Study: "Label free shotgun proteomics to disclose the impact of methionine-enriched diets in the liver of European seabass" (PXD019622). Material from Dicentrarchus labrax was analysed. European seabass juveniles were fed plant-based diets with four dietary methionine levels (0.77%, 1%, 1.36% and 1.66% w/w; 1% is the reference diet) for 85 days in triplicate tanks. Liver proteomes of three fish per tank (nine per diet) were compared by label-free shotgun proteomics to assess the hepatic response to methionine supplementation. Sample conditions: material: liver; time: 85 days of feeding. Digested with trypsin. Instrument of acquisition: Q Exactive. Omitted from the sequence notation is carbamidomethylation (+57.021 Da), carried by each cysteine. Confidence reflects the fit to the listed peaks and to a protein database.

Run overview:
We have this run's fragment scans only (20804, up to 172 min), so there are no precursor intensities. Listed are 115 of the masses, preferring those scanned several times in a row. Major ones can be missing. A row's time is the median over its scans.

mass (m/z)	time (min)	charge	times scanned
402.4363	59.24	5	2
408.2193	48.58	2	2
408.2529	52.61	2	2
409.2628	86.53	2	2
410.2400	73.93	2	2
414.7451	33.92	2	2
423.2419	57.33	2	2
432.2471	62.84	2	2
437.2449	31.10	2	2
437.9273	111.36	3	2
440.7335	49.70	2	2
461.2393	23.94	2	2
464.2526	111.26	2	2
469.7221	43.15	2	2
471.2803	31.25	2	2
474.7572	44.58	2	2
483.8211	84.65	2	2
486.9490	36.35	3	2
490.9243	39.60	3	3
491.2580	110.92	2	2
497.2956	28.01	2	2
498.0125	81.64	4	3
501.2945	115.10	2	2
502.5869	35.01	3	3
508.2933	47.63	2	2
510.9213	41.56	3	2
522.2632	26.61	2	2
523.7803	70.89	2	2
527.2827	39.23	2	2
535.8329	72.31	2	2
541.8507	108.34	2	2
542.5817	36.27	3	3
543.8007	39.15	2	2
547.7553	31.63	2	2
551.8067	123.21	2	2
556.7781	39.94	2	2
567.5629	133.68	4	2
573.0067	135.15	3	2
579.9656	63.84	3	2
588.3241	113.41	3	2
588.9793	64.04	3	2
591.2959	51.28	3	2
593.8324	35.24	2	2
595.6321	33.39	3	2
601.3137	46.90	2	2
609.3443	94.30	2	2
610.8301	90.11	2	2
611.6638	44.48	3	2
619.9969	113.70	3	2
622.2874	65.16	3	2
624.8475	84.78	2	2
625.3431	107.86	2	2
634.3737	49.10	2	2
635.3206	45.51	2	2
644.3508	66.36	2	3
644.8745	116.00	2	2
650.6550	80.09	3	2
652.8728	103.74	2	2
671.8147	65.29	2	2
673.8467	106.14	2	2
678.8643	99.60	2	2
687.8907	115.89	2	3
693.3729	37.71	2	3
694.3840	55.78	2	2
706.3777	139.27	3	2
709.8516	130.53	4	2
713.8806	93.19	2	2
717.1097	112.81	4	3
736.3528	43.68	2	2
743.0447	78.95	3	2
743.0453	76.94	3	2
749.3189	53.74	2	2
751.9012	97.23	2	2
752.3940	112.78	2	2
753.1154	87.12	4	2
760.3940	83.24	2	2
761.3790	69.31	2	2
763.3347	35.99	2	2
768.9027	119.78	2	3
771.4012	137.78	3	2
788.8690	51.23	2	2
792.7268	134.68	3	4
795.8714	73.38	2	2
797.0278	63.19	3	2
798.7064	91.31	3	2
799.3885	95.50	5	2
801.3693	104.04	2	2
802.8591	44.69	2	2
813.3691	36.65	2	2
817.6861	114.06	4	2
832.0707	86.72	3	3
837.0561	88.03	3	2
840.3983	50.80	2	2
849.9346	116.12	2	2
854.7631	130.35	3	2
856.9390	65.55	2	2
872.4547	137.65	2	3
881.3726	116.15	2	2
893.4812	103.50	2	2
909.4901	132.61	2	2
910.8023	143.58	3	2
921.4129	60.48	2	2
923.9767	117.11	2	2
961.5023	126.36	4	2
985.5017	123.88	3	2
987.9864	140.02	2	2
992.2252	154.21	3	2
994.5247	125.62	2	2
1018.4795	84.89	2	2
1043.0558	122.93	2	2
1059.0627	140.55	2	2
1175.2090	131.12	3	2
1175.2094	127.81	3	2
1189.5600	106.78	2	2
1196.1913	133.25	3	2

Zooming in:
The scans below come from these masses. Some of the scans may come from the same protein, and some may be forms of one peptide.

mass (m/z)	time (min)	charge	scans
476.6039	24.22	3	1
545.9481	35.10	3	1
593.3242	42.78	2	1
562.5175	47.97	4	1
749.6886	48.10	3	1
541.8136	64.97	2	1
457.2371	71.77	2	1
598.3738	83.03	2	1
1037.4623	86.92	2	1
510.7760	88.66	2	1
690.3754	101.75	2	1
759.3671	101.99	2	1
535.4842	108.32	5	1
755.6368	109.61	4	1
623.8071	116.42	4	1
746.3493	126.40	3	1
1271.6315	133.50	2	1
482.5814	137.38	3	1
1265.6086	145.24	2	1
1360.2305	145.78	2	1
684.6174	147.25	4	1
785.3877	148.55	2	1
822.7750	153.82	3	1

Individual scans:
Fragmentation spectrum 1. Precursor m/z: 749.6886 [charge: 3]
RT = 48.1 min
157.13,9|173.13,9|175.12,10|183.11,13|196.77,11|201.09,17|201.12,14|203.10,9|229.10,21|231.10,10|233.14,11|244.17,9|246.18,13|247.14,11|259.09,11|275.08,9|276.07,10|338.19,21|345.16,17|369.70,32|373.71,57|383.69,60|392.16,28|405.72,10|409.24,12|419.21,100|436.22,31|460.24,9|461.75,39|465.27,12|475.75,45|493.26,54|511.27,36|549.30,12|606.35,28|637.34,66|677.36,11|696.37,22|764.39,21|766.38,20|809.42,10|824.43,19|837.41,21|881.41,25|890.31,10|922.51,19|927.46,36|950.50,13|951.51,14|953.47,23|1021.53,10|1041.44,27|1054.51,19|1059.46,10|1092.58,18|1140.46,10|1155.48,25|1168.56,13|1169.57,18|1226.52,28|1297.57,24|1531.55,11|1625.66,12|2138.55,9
Assignments: int(PM) (229.10), y2 (246.18), b4++ (247.14), int(NC) (275.08), int(CD) (276.07), int(LCA) (345.16), b6++ (383.69), int(PMY) (392.16), y3 (409.24), b7++ (419.21), a4 (465.27), b8++ (475.75), b4 (493.26), b9++ (511.27), b5 (606.35), y5 (637.34), b6 (766.38), a7 (809.42), b7 (837.41), y7 (881.41), a8 (922.51), b8 (950.50), b8 isotope (951.51), b9 (1021.53), y8 (1041.44), b10 (1092.58), y9 (1155.48), y10 (1226.52)
Peptide: RQAHLCALAANCDEPMYVK
Estimated probability: 0.99
Other candidates: nothing close
Protein: 40S ribosomal protein S12 (A0A8C4EGQ0)
Likely interfering peptide: VTENTEQFISSSR (2+, m/z 749.36): y1 (175.12), b2 (201.12), y4 (436.22), y5 (549.30), y6 (696.37), y7 (824.43), y8 (953.47), y9 (1054.51), y10 (1168.56)

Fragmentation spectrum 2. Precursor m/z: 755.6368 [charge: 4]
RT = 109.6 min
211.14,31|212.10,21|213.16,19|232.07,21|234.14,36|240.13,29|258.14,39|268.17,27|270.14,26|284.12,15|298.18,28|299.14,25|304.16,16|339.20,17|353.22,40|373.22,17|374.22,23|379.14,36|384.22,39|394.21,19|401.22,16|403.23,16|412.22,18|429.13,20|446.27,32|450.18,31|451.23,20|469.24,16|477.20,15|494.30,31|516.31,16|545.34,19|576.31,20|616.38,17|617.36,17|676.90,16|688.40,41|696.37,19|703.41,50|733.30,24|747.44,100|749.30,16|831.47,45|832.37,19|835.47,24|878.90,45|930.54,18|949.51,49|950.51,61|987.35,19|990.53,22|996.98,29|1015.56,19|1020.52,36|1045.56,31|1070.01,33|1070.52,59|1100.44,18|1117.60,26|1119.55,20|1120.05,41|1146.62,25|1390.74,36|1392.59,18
Assignments: int(GGP) (212.10), y2 (234.14), int(GLS-H2O) (240.13), int(GLS) (258.14), int(GPL) (268.17), int(EPG) (284.12), b4 (299.14), y7++ (374.22), a5 (384.22), b5-H2O (394.21), int(PFGV) (401.22), b5 (412.22), b6-H2O (451.23), b6 (469.24), y4 (494.30), y7 (747.44), y9 (990.53), y21++ (1070.01), y21++ isotope (1070.52), y22++ (1119.55), y22++ isotope (1120.05), y11 (1146.62), y13 (1390.74)
Peptide: SGGPLGLSIVGGSDHASHPFGVNEPGVFISK
Estimated probability: 0.90
Other candidates: nothing close
Protein: Protein scribble homolog (A0A8C4F9Y3)
Likely interfering peptide: ESDDINFATLVER (2+, m/z 754.86): y2 (304.16), y3 (403.23), y4 (516.31), y5 (617.36), y6 (688.40), y7 (835.47), y8 (949.51)

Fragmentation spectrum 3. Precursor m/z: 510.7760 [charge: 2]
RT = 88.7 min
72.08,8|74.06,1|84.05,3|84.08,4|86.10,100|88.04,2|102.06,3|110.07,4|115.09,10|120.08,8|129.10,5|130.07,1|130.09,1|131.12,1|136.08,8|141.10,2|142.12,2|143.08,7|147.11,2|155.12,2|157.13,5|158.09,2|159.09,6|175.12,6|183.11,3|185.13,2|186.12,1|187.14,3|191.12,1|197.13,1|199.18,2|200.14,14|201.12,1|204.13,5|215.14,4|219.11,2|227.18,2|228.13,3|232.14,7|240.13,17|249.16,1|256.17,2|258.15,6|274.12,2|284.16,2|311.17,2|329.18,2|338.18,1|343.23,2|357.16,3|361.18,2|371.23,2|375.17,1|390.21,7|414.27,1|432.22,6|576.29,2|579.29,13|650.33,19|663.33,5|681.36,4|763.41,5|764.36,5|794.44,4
Assignments: immonium E-H2O (84.05), immonium L/I (86.10), immonium E (102.06), immonium F (120.08), int(LA-CO) (157.13), y1-NH3 (158.09), y1 (175.12), int(SL-H2O) (183.11), int(LA) (185.13), int(AF-CO) (191.12), int(LL-CO) (199.18), int(SL) (201.12), int(AF) (219.11), int(LL) (227.18), y2 (232.14), b3-H2O (240.13), b3 (258.15), a4 (343.23), y3 (361.18), b4 (371.23), y4 (432.22), y5 (579.29), y6 (650.33), y7 (763.41)
Peptide: GSLLAFAEGR
Estimated probability: 0.99
Other candidates: nothing close
Protein: Sialidase-1 (A0A8C4E6P1)

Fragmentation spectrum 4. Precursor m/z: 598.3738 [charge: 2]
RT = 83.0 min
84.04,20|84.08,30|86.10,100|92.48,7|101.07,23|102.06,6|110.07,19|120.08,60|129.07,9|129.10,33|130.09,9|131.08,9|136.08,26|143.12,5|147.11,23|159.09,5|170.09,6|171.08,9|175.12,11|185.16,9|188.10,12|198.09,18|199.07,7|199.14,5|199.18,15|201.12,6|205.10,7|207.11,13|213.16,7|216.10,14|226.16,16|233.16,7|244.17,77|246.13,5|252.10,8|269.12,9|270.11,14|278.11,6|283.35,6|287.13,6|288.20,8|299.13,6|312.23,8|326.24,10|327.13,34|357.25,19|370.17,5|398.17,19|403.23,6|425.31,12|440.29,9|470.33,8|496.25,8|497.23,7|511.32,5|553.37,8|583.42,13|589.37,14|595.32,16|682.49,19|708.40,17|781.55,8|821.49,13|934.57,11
Assignments: immonium Q-NH3 (84.04), immonium K-NH3 (84.08), immonium L/I (86.10), a1 (101.07), int(AG) (129.07), y1-H2O (129.10), y1-NH3 (130.09), y1 (147.11), int(VI-CO) (185.16), a2 (188.10), b2-H2O (198.09), b2-NH3 (199.07), int(VV) (199.14), int(VI) (213.16), b2 (216.10), y2-H2O (226.16), y2 (244.17), b3-H2O (269.12), b3-NH3 (270.11), b3 (287.13), int(VVI) (312.23), int(VII) (326.24), b4-NH3 (327.13), y3 (357.25), b5-NH3 (398.17), int(VVII) (425.31), y4 (470.33), b6-H2O (496.25), b6-NH3 (497.23), y5 (583.42), prec-H2O++ (589.37), b7-H2O (595.32), y6 (682.49), b8-H2O (708.40), y7 (781.55), b9-H2O (821.49), b10-H2O (934.57)
Peptide: QSAGAVVIILPK
Estimated probability: 0.99
Other candidates: nothing close
Protein: BOS complex subunit NCLN (ncln, A0A8P4GIH9)

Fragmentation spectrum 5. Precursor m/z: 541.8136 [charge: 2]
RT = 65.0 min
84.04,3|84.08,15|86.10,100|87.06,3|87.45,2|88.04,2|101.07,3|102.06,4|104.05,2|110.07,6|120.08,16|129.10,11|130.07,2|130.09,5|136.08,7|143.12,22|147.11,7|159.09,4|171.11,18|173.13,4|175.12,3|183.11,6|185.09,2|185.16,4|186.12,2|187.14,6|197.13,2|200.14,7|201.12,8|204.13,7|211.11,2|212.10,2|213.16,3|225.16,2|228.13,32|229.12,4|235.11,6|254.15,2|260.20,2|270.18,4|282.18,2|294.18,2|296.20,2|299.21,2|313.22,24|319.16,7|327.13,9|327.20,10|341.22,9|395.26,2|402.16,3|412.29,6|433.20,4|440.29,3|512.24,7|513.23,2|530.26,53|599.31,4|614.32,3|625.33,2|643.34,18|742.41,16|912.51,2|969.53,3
Assignments: immonium K-NH3 (84.08), immonium L/I (86.10), immonium N (87.06), immonium D (88.04), y1-H2O (129.10), y1-NH3 (130.09), a2 (143.12), y1 (147.11), b2 (171.11), int(IV-CO) (185.16), y2-H2O (186.12), a3 (200.14), y2 (204.13), int(PN) (212.10), int(IV) (213.16), b3 (228.13), int(GIV) (270.18), a4 (313.22), y3 (319.16), int(PND) (327.13), int(GGIV) (327.20), b4 (341.22), a5 (412.29), y4 (433.20), b5 (440.29), y5-H2O (512.24), y5-NH3 (513.23), y5 (530.26), y6-H2O (625.33), y6 (643.34), y7 (742.41), y9 (912.51), y10 (969.53)
Peptide: LGGIVLPNDGK
Estimated probability: 0.99
Other candidates: nothing close
Protein: Integrin beta (LOC127368572, A0A8P4KBS2)

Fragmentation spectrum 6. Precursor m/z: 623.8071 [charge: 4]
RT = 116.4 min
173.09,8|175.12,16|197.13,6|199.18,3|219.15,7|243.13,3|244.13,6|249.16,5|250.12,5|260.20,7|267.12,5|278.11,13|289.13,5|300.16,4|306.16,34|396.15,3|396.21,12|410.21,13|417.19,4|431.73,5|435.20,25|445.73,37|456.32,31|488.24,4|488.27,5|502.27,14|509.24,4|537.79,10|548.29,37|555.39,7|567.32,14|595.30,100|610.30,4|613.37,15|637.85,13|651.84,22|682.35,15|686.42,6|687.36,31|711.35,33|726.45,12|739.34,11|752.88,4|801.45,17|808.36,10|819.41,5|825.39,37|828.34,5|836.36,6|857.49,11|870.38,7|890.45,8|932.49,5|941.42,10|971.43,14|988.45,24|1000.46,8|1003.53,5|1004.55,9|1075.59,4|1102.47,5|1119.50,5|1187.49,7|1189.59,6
Assignments: y1 (175.12), int(VP) (197.13), int(IE) (243.13), int(YN-CO) (250.12), int(YN) (278.11), y2-NH3 (289.13), int(IAD) (300.16), y2 (306.16), b7++ (410.21), y3-H2O (417.19), y3 (435.20), b8++ (445.73), b9++ (502.27), b10++ (537.79), y4 (548.29), b5 (567.32), b11++ (595.30), b12++ (651.84), b6 (682.35), b13++ (687.36), y5 (711.35), b14++ (752.88), y6-NH3 (808.36), b7 (819.41), y6 (825.39), b8 (890.45), y7-NH3 (971.43), y7 (988.45), b9 (1003.53), y8-NH3 (1102.47), y8 (1119.50), b11 (1189.59)
Peptide: VRVPDDHAIADLAMYNYIEMR
Estimated probability: 0.99
Other candidates: nothing close
Protein: Kynurenine 3-monooxygenase (KMO, A0A8C4GT33)

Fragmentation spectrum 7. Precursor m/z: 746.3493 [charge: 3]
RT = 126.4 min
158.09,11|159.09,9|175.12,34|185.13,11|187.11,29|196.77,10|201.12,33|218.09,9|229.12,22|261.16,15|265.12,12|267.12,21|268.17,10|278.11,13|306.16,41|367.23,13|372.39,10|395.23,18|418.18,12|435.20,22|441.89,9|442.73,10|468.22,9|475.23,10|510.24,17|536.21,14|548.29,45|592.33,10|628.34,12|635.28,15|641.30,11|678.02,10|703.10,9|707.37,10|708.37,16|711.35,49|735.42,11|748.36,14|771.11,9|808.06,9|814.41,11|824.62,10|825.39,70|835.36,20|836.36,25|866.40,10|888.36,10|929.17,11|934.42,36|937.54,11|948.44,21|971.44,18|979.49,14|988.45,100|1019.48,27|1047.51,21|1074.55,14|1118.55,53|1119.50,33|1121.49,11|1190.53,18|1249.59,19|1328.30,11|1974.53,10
Compared with scan 6, this peptide measures about 255.17 Da lighter. Recurring here: scan 6's y1, y2, y3, y4, y5, y6, y7 and y8. Shifted by that mass: scan 6's b8 to 635.28 (b6 here), b9 to 748.36 (b7 here), b11 to 934.42 (b9 here).
Assignments: y1-NH3 (158.09), y1 (175.12), int(AI) (185.13), int(DL-CO) (201.12), int(DL) (229.12), int(YN) (278.11), y2 (306.16), y3-NH3 (418.18), y3 (435.20), int(PDDHA) (536.21), y4 (548.29), b6 (635.28), y5 (711.35), b7 (748.36), y6 (825.39), b9 (934.42), y7-NH3 (971.44), y7 (988.45), b10 (1047.51), b11 (1118.55), y8 (1119.50), y9 (1190.53), b12 (1249.59)
Peptide: VPDDHAIADLAMYNYIEMR
Estimated probability: 0.99
Other candidates: nothing close
Protein: Kynurenine 3-monooxygenase (KMO, A0A8C4GT33)

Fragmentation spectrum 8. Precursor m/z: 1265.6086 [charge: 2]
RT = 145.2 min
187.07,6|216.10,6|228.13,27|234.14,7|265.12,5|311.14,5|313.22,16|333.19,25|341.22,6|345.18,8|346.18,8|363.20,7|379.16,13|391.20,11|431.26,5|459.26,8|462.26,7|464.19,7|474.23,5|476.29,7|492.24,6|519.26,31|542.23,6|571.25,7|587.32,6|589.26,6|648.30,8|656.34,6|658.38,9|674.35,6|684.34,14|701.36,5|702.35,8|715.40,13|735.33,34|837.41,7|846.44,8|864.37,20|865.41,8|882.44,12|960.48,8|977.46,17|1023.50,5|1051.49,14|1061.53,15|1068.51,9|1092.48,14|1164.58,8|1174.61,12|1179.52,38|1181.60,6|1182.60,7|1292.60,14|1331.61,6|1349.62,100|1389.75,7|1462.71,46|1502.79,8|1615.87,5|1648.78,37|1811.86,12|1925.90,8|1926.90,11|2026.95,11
Assignments: int(EG) (187.07), int(TN) (216.10), b3 (228.13), int(YT) (265.12), a4 (313.22), y2 (333.19), b4 (341.22), int(YTN) (379.16), int(GGLY) (391.20), int(NYW) (464.19), int(LYTN) (492.24), y4 (519.26), int(YTNY) (542.23), b6-H2O (587.32), y5 (648.30), b7-H2O (701.36), b7-NH3 (702.35), y6 (735.33), y7 (864.37), b8-NH3 (865.41), b8 (882.44), y8 (977.46), b9-NH3 (1051.49), b9 (1068.51), y9 (1092.48), b10-NH3 (1164.58), y10 (1179.52), b10 (1181.60), b10 isotope (1182.60), y11 (1292.60), y12-H2O (1331.61), y12 (1349.62), y13 (1462.71), y14 (1648.78), y15 (1811.86), y16 (1925.90), y16 isotope (1926.90), y17 (2026.95)
Peptide: IGGLYTNYWIGLSDIESEGEWK
Estimated probability: 0.99
Other candidates: nothing close
Protein: C-type lectin domain-containing protein (LOC127366840, A0A8C4DX03)

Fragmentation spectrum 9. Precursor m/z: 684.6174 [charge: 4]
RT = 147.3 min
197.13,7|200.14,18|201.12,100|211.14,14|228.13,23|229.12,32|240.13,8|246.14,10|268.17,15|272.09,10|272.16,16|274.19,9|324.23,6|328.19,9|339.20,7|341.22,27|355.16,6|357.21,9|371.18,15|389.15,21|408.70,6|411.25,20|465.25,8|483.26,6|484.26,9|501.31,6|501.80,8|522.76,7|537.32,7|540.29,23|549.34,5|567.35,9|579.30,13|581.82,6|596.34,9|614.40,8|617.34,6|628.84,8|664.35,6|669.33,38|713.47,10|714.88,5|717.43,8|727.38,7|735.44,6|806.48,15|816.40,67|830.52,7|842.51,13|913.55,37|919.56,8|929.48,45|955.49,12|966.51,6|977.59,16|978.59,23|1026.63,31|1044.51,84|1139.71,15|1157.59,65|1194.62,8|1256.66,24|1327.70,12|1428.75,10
Assignments: a2 (201.12), int(PI) (211.14), b2 (229.12), int(PAA) (240.13), int(TAV) (272.16), y2 (274.19), int(PIL) (324.23), int(VID) (328.19), int(DPAA) (355.16), int(LKD) (357.21), int(ICP) (371.18), b3 (389.15), y6++ (408.70), y3 (411.25), y7++ (465.25), int(ICPI) (484.26), y8++ (522.76), y4 (540.29), int(PILKD) (567.35), y9++ (579.30), y10++ (628.84), y11++ (664.35), y5 (669.33), y12++ (714.88), y6 (816.40), y7 (929.48), b8 (955.49), y8 (1044.51), y9 (1157.59), b11 (1194.62), y10 (1256.66), y11 (1327.70), y12 (1428.75)
Peptide: DICPILKDPAALTAVIDLFEEHVR
Estimated probability: 0.99
Other candidates: nothing close
Protein: Adenine phosphoribosyltransferase (aprt, A0A8P4GEQ2)
Likely interfering peptide: NLLLAEVLNVIR (2+, m/z 683.92): b2 (228.13), b3 (341.22), y4 (501.31), y5 (614.40), y6 (713.47), y7 (842.51), y8 (913.55), y9 (1026.63), y10 (1139.71)

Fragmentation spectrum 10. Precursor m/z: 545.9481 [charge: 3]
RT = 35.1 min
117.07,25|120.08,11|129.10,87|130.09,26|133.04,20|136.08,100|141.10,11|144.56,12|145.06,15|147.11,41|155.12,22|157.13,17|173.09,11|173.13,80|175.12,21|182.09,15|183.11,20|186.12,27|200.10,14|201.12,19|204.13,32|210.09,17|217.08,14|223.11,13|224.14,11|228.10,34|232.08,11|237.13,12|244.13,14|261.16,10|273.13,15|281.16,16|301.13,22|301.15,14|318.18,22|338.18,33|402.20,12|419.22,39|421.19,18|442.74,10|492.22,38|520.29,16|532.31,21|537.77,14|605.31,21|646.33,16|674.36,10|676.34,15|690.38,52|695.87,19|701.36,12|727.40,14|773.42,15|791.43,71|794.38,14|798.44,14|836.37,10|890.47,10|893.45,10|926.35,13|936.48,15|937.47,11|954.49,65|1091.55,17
Assignments: a2 (117.07), y1-H2O (129.10), y1-NH3 (130.09), immonium Y (136.08), b2 (145.06), y1 (147.11), int(TV-CO) (173.13), int(TV-H2O) (183.11), y2-H2O (186.12), int(TV) (201.12), y2 (204.13), b3-H2O (228.10), int(VH) (237.13), int(HY-CO) (273.13), int(HY) (301.13), y3-NH3 (301.15), y3 (318.18), int(TVH) (338.18), y4-NH3 (402.20), y4 (419.22), y5 (532.31), y12++ (646.33), y7 (690.38), y13++ (695.87), y8-H2O (773.42), y8 (791.43), y9-H2O (936.48), y9-NH3 (937.47), y9 (954.49), y10 (1091.55)
Peptide: GSTVTVHYTGTLTNGK
Estimated probability: 0.99
Other candidates: nothing close
Protein: peptidylprolyl isomerase (LOC127365409, A0A8P4G2E0)

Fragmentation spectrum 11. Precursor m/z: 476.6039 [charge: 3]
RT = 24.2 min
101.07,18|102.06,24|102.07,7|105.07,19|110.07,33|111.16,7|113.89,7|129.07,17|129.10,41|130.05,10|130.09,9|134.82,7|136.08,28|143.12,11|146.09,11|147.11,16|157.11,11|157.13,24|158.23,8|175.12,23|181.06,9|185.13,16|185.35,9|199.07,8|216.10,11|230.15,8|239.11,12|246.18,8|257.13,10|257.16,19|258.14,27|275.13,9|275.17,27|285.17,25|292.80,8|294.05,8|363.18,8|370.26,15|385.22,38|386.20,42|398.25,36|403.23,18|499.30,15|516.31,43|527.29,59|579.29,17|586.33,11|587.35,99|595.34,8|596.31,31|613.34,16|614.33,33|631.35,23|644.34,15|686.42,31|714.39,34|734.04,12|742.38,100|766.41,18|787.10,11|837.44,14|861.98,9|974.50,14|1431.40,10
Assignments: immonium Q (101.07), immonium E (102.06), y1-H2O (129.10), y1-NH3 (130.09), y1 (147.11), int(AL-CO) (157.13), int(AL) (185.13), int(SQ) (216.10), int(QQ) (257.13), y2-H2O (257.16), y2-NH3 (258.14), y2 (275.17), b2 (285.17), b6-NH3++ (363.18), a3 (370.26), y3-H2O (385.22), y3-NH3 (386.20), b3 (398.25), y3 (403.23), a4 (499.30), y4 (516.31), b4 (527.29), a5 (586.33), y5 (587.35), b5-H2O (596.31), b5 (614.33), y6 (686.42), a6 (714.39), b6 (742.38)
Peptide: RQLESQVALQQK
Estimated probability: 0.99
Other candidates: nothing close
Protein: Nucleoprotein TPR (tprb, A0A8C4IXG9)

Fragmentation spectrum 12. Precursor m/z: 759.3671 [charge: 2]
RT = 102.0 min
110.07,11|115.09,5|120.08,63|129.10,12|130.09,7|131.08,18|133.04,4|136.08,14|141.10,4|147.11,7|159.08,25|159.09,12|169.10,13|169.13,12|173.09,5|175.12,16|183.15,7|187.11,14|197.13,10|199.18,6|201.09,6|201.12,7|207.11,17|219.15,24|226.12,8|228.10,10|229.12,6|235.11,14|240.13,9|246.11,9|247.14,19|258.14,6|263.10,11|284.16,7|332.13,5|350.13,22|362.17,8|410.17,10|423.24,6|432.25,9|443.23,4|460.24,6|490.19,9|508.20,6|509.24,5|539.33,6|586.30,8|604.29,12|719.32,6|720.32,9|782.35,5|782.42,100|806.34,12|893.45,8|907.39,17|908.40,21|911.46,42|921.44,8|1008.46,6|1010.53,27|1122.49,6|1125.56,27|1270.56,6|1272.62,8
Assignments: immonium F (120.08), a2 (131.08), immonium Y (136.08), b2 (159.08), int(PV-CO) (169.13), y1 (175.12), int(PV) (197.13), int(VE-CO) (201.12), int(SF-CO) (207.11), b3-H2O (228.10), int(VE) (229.12), int(SF) (235.11), b3 (246.11), int(FD) (263.10), int(SFD-H2O) (332.13), int(SFD) (350.13), int(FDV) (362.17), y3 (423.24), b5-H2O (490.19), b5 (508.20), y4 (586.30), y6 (782.42), y7-H2O (893.45), y7 (911.46), y8 (1010.53), y9 (1125.56), y10 (1272.62)
Peptide: SASFDVEPVYTFR
Estimated probability: 0.99
Other candidates: nothing close
Protein: Striatin-3 (A0A8P4KKM2)

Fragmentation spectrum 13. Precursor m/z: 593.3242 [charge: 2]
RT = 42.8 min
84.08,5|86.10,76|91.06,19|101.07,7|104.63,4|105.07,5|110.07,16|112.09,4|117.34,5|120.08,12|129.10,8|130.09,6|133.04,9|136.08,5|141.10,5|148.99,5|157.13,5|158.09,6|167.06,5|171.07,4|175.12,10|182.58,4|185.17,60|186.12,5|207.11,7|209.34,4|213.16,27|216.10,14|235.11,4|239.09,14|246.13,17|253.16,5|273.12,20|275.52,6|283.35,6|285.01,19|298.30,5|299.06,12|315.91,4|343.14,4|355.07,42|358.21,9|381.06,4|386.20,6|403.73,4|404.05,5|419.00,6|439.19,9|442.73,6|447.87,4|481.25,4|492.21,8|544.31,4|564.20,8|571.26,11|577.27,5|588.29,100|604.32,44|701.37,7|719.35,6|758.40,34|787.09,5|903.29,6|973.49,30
Assignments: immonium L/I (86.10), immonium Q (101.07), immonium R-NH3 (112.09), y1-NH3 (158.09), y1 (175.12), a2 (185.17), b2 (213.16), int(SQ) (216.10), int(SQG) (273.12), int(PMN) (343.14), int(SQGI) (386.20), y5-NH3 (571.26), y5 (588.29), y6 (701.37), y7 (758.40), y9 (973.49)
Peptide: IVSQGIPMNAR
Estimated probability: 0.99
Other candidates: nothing close
Protein: Kynurenine 3-monooxygenase (KMO, A0A8C4GT33)

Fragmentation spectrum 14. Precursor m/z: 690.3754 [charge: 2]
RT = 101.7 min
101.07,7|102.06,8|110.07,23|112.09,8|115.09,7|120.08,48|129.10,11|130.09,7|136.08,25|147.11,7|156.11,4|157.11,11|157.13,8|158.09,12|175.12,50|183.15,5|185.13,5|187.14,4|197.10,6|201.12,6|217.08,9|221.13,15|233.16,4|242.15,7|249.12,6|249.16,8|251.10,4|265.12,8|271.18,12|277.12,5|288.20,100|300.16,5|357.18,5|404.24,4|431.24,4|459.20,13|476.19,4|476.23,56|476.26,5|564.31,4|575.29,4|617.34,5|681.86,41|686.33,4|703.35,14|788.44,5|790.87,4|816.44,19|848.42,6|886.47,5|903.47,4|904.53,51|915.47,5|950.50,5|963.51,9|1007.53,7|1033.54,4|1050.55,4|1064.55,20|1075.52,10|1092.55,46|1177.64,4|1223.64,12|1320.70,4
Assignments: immonium Q (101.07), immonium E (102.06), immonium R-NH3 (112.09), immonium F (120.08), y1-H2O (157.11), y1-NH3 (158.09), y1 (175.12), b2-NH3 (197.10), int(QL) (242.15), int(FE-CO) (249.12), y2-NH3 (271.18), int(FE) (277.12), y2 (288.20), b4-NH3 (459.20), b4 (476.23), y4 (564.31), b5 (575.29), prec-NH3++ (681.86), b6-NH3 (686.33), b6 (703.35), a7 (788.44), b7 (816.44), y7 (904.53), b8 (963.51), a9 (1064.55), b9-NH3 (1075.52), b9 (1092.55), y10 (1223.64)
Peptide: RGFDVQLFEIR
Estimated probability: 0.99
Other candidates: nothing close
Protein: Kynurenine 3-monooxygenase (KMO, A0A8C4GT33)

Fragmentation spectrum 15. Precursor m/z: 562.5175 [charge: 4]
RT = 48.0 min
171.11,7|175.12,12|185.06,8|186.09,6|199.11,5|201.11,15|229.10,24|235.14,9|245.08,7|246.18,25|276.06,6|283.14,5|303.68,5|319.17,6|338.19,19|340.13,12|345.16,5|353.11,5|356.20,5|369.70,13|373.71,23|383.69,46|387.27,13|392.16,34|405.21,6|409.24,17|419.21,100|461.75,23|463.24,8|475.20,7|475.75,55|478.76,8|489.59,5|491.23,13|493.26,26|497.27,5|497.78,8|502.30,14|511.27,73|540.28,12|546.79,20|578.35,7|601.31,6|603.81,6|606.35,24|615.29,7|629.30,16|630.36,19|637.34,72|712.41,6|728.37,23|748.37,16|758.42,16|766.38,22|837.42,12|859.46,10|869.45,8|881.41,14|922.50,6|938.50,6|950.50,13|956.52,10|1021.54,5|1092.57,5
The same neutral mass as scan 1, at another charge and at about the same time. Shared peaks include scan 1's b8++, b9, b9++, b10, y2, y3, y5 and y7.
Assignments: int(AN) (186.09), int(PM-CO) (201.11), int(PM) (229.10), int(DE) (245.08), y2 (246.18), int(CD) (276.06), b5++ (303.68), y5++ (319.17), int(LCA) (345.16), b3 (356.20), b6++ (383.69), int(PMY) (392.16), y3 (409.24), b7++ (419.21), b8++ (475.75), int(PMYV) (491.23), b4 (493.26), b9++ (511.27), y4 (540.28), b10++ (546.79), a5 (578.35), b11++ (603.81), b5 (606.35), y5 (637.34), b6-H2O (748.37), b6 (766.38), b7 (837.42), y7 (881.41), a8 (922.50), b8 (950.50), b9 (1021.54), b10 (1092.57)
Peptide: RQAHLCALAANCDEPMYVK
Estimated probability: 0.99
Other candidates: nothing close
Protein: 40S ribosomal protein S12 (A0A8C4EGQ0)

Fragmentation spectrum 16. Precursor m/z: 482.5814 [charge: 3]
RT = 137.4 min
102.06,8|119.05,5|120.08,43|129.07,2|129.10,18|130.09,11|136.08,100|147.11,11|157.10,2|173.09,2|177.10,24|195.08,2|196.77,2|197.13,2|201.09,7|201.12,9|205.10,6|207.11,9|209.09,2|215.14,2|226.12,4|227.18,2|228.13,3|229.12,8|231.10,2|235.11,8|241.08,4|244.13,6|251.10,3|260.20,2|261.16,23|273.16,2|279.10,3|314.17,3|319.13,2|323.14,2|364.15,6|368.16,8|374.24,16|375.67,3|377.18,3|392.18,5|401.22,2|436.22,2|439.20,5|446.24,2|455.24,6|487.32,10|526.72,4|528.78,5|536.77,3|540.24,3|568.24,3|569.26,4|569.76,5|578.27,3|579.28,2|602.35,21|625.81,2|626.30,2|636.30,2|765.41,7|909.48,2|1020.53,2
Assignments: immonium E (102.06), immonium F (120.08), y1-H2O (129.10), y1-NH3 (130.09), immonium Y (136.08), y1 (147.11), int(AE-CO) (173.09), a2 (177.10), int(AE) (201.09), int(DI-CO) (201.12), b2 (205.10), int(YA-CO) (207.11), int(II) (227.18), int(IN) (228.13), int(DI) (229.12), int(YA) (235.11), y2-NH3 (244.13), int(YD-CO) (251.10), y2 (261.16), int(YD) (279.10), int(AEL) (314.17), int(YAE) (364.15), b3 (368.16), y3 (374.24), int(LYD) (392.18), b4 (439.20), y4 (487.32), a5 (540.24), b5 (568.24), y5 (602.35), y6 (765.41)
Peptide: GFYAELYDIINK
Estimated probability: 0.99
Other candidates: nothing close
Protein: Proteasome activator complex subunit 2 (psme2, A0A8P4K118)

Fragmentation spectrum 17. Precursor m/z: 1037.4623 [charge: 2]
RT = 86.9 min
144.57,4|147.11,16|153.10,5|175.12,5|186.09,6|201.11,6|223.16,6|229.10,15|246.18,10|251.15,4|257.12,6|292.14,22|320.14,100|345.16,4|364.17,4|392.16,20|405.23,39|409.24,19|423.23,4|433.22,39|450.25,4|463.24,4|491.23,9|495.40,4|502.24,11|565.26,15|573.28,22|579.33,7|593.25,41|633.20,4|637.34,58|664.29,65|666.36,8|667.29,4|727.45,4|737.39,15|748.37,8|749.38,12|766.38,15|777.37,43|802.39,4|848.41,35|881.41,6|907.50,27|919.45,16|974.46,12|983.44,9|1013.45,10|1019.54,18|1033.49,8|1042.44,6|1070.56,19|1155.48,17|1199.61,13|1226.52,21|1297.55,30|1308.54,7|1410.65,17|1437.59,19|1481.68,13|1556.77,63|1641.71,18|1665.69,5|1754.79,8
Relative to scan 15, the neutral mass is about 173.13 Da lighter. The peaks in common include scan 15's y2, y3, y5 and y7. Moved by the same mass: scan 15's b4 to 320.14 (b3 here), b5 to 433.22 (b4 here), b6 to 593.25 (b5 here), b7 to 664.29 (b6 here), b8 to 777.37 (b7 here).
Assignments: y1 (147.11), int(AN) (186.09), int(PM-CO) (201.11), int(HL-CO) (223.16), int(PM) (229.10), y2 (246.18), int(HL) (251.15), int(AAN) (257.12), a3 (292.14), b3 (320.14), int(LCA) (345.16), int(PMY) (392.16), a4 (405.23), y3 (409.24), b4 (433.22), int(PMYV) (491.23), a5 (565.26), b5 (593.25), y5 (637.34), b6 (664.29), y6-H2O (748.37), a7 (749.38), y6 (766.38), b7 (777.37), b8 (848.41), y7 (881.41), b9 (919.45), b10 (1033.49), y9 (1155.48), y10 (1226.52), y11 (1297.55), b12 (1308.54), y12 (1410.65), b13 (1437.59), y13 (1481.68), y14 (1641.71), b15 (1665.69), y15 (1754.79)
Peptide: (-17.03)-QAHLCALAANCDEPMYVK
Estimated probability: 0.99
Other candidates: nothing close
Protein: 40S ribosomal protein S12 (A0A8C4EGQ0)

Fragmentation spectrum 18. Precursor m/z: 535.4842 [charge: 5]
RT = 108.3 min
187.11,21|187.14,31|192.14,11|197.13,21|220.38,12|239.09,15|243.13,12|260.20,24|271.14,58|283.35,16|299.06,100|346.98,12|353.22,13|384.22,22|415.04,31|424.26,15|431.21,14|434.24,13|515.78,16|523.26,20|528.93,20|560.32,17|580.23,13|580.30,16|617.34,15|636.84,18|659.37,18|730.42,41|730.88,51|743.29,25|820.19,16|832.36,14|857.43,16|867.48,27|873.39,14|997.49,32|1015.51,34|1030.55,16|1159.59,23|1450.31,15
Assignments: int(SV) (187.11), int(LE) (243.13), y2 (260.20), b3 (271.14), b4 (384.22), int(STLE) (431.21), y7++ (434.24), y8++ (515.78), y4 (560.32), y9++ (580.30), y5 (617.34), y10++ (636.84), y6 (730.42), y12++ (730.88), y7 (867.48), b10-H2O (997.49), b10 (1015.51), y8 (1030.55), y9 (1159.59)
Peptide: AAQLVDKDSSVVSTLEYHLGHYLK
Estimated probability: 0.99
Other candidates: nothing close
Protein: BOS complex subunit NCLN (ncln, A0A8P4GIH9)

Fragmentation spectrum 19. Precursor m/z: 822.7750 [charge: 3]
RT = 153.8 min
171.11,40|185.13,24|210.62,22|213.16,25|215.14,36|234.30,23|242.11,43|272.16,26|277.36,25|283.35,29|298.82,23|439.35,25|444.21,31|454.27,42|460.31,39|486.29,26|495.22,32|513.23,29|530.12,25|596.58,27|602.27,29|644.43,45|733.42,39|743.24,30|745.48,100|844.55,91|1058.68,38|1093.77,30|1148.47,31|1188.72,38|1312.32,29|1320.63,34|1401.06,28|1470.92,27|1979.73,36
Assignments: b2 (171.11), int(SAI) (272.16), b5 (444.21), y4 (460.31), b6-H2O (513.23), b7 (602.27), y6 (644.43), y7 (745.48), y8 (844.55), y10 (1058.68)
Peptide: AVSDASAADYGSAIETLVTAISLIK
Estimated probability: 0.90
Other candidates: nothing close
Protein: Cleavage and polyadenylation specificity factor subunit 6 (cpsf6, A0A8P4K2C3)

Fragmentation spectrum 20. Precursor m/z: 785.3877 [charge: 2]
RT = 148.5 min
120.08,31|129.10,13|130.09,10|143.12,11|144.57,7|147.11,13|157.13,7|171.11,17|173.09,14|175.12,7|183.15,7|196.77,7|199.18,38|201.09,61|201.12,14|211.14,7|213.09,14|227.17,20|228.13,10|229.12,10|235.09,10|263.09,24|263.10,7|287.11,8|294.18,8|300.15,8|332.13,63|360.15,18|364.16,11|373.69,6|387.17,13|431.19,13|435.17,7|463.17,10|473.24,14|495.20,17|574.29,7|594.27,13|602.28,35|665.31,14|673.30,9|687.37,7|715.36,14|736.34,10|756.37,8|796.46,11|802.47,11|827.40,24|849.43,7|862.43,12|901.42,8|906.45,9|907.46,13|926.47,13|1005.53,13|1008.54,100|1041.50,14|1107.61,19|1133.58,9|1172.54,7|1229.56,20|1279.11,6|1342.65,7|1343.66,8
Assignments: immonium F (120.08), y1-H2O (129.10), y1-NH3 (130.09), y1 (147.11), a2 (173.09), b2 (201.09), y2 (294.18), b3 (332.13), int(PDF) (360.15), a4 (435.17), b4 (463.17), int(PDFL) (473.24), int(PDFLE) (602.28), int(PDFLEL) (715.36), y6 (796.46), y8 (1008.54), y9 (1107.61)
Peptide: AEMMVPDFLELFK
Estimated probability: 0.99
Other candidates: nothing close
Protein: Endoplasmic reticulum transmembrane helix translocase (atp13a1, A0A8C4GWJ2)

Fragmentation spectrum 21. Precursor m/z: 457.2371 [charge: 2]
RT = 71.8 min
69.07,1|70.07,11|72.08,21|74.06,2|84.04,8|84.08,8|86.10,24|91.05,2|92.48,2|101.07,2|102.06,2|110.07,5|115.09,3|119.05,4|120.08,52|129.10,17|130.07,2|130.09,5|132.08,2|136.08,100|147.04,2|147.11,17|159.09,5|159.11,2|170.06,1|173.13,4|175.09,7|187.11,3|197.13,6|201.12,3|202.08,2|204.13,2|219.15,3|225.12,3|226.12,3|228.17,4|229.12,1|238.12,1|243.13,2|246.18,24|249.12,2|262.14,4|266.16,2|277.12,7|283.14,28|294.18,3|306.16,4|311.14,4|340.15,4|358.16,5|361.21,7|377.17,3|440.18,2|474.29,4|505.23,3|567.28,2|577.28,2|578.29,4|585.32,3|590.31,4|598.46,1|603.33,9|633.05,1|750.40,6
Assignments: immonium V (72.08), immonium E-H2O (84.04), immonium K-NH3 (84.08), immonium L/I (86.10), immonium E (102.06), immonium F (120.08), y1-H2O (129.10), y1-NH3 (130.09), immonium Y (136.08), y1 (147.11), int(ID-CO) (201.12), int(EI-H2O) (225.12), y2-H2O (228.17), int(ID) (229.12), int(EI) (243.13), y2 (246.18), int(FE-CO) (249.12), int(FE) (277.12), a2 (283.14), b2 (311.14), int(EID-H2O) (340.15), int(EID) (358.16), y3 (361.21), b3 (440.18), y4 (474.29), int(FEID) (505.23), y5-H2O (585.32), y5 (603.33), y6 (750.40)
Peptide: YFEIDVK
Estimated probability: 0.99
Other candidates: nothing close
Protein: Protein scribble homolog (A0A8C4F9Y3)

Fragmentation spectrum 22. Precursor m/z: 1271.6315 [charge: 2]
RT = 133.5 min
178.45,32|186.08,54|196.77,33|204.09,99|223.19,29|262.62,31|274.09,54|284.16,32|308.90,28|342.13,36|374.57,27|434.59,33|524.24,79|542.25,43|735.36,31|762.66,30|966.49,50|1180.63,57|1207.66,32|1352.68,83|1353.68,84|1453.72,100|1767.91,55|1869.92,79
Assignments: b3-H2O (342.13), b5-H2O (542.25), y8 (966.49), y10 (1180.63), y12 (1352.68), y12 isotope (1353.68), y13 (1453.72), y17 (1869.92)
Peptide: EETLSLSESLTGDTISQYTQLAR
Estimated probability: 0.60
Other candidates: nothing close
Protein: Deaminated glutathione amidase (A0A8P4GPC0), if the peptide is right

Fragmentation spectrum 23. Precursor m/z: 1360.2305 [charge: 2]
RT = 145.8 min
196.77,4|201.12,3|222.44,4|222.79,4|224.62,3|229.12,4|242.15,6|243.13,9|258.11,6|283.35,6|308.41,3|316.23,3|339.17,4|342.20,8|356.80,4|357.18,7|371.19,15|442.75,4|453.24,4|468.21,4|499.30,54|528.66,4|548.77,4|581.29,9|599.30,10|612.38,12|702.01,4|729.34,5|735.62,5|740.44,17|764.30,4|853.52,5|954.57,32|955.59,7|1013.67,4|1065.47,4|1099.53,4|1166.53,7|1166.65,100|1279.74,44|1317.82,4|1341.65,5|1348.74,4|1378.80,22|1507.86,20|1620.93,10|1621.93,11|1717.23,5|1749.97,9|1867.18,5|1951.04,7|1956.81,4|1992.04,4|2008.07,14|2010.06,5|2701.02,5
Assignments: int(LD-CO) (201.12), int(LD) (229.12), int(QL) (242.15), b2 (243.13), int(EQ) (258.11), int(LDL) (342.20), int(QLD) (357.18), b3 (371.19), y4 (499.30), b5-H2O (581.29), b5 (599.30), y5 (612.38), y7 (740.44), y8 (853.52), y9 (954.57), b10 (1099.53), y11 (1166.65), y12 (1279.74), b12 (1341.65), y13 (1378.80), y14 (1507.86), y15 (1620.93), y15 isotope (1621.93), y16 (1749.97), y18 (1951.04), y19 (2008.07)
Peptide: LEQLDLGSNELEVLPDTLGALPNLR
Estimated probability: 0.99
Other candidates: nothing close
Protein: Protein scribble homolog (A0A8C4F9Y3)

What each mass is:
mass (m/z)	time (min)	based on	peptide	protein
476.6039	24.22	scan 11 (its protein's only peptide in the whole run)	RQLESQVALQQK	tprb (rests on one peptide)
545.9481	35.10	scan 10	GSTVTVHYTGTLTNGK	peptidylprolyl isomerase (A0A8P4G2E0)
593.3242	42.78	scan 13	IVSQGIPMNAR	KMO
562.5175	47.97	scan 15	RQAHLCALAANCDEPMYVK	40S ribosomal protein S12 (A0A8C4EGQ0)
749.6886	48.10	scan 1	RQAHLCALAANCDEPMYVK	40S ribosomal protein S12 (A0A8C4EGQ0)
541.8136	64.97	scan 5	LGGIVLPNDGK	Integrin beta (A0A8P4KBS2)
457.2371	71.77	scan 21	YFEIDVK	Protein scribble homolog (A0A8C4F9Y3)
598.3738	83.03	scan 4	QSAGAVVIILPK	ncln
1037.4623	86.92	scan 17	(-17.03)-QAHLCALAANCDEPMYVK	40S ribosomal protein S12 (A0A8C4EGQ0)
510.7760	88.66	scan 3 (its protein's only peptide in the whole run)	GSLLAFAEGR	Sialidase-1 (A0A8C4E6P1) (rests on one peptide)
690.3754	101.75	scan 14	RGFDVQLFEIR	KMO
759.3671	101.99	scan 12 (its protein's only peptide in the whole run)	SASFDVEPVYTFR	Striatin-3 (A0A8P4KKM2) (rests on one peptide)
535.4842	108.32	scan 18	AAQLVDKDSSVVSTLEYHLGHYLK	ncln
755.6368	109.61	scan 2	SGGPLGLSIVGGSDHASHPFGVNEPGVFISK	Protein scribble homolog (A0A8C4F9Y3)
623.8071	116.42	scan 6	VRVPDDHAIADLAMYNYIEMR	KMO
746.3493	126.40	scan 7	VPDDHAIADLAMYNYIEMR	KMO
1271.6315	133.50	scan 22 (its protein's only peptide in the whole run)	EETLSLSESLTGDTISQYTQLAR (uncertain)	Deaminated glutathione amidase (A0A8P4GPC0), if the peptide is right (rests on one peptide)
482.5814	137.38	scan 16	GFYAELYDIINK	psme2
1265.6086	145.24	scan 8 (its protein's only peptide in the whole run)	IGGLYTNYWIGLSDIESEGEWK	C-type lectin domain-containing protein (A0A8C4DX03) (rests on one peptide)
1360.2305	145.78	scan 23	LEQLDLGSNELEVLPDTLGALPNLR	Protein scribble homolog (A0A8C4F9Y3)
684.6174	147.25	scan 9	DICPILKDPAALTAVIDLFEEHVR	aprt
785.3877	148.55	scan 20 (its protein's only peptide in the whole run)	AEMMVPDFLELFK	atp13a1 (rests on one peptide)
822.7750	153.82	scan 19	AVSDASAADYGSAIETLVTAISLIK	cpsf6

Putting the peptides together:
- Scans 1, 15 and 17: 2 peptides of 40S ribosomal protein S12 (A0A8C4EGQ0). These scans cover residues 44-62 of its 131 residues.
- Scans 2, 21 and 23: 3 peptides of Protein scribble homolog (A0A8C4F9Y3). These scans cover residues 176-200, 994-1024 and 1411-1417 of its 1765 residues.
- Scans 4 and 18: 2 peptides of BOS complex subunit NCLN (ncln, A0A8P4GIH9). These scans cover residues 100-111 and 477-500 of its 576 residues.
- Scans 6, 7, 13 and 14: 4 peptides of Kynurenine 3-monooxygenase (KMO, A0A8C4GT33). These scans cover residues 38-48, 83-93 and 369-389 of its 489 residues.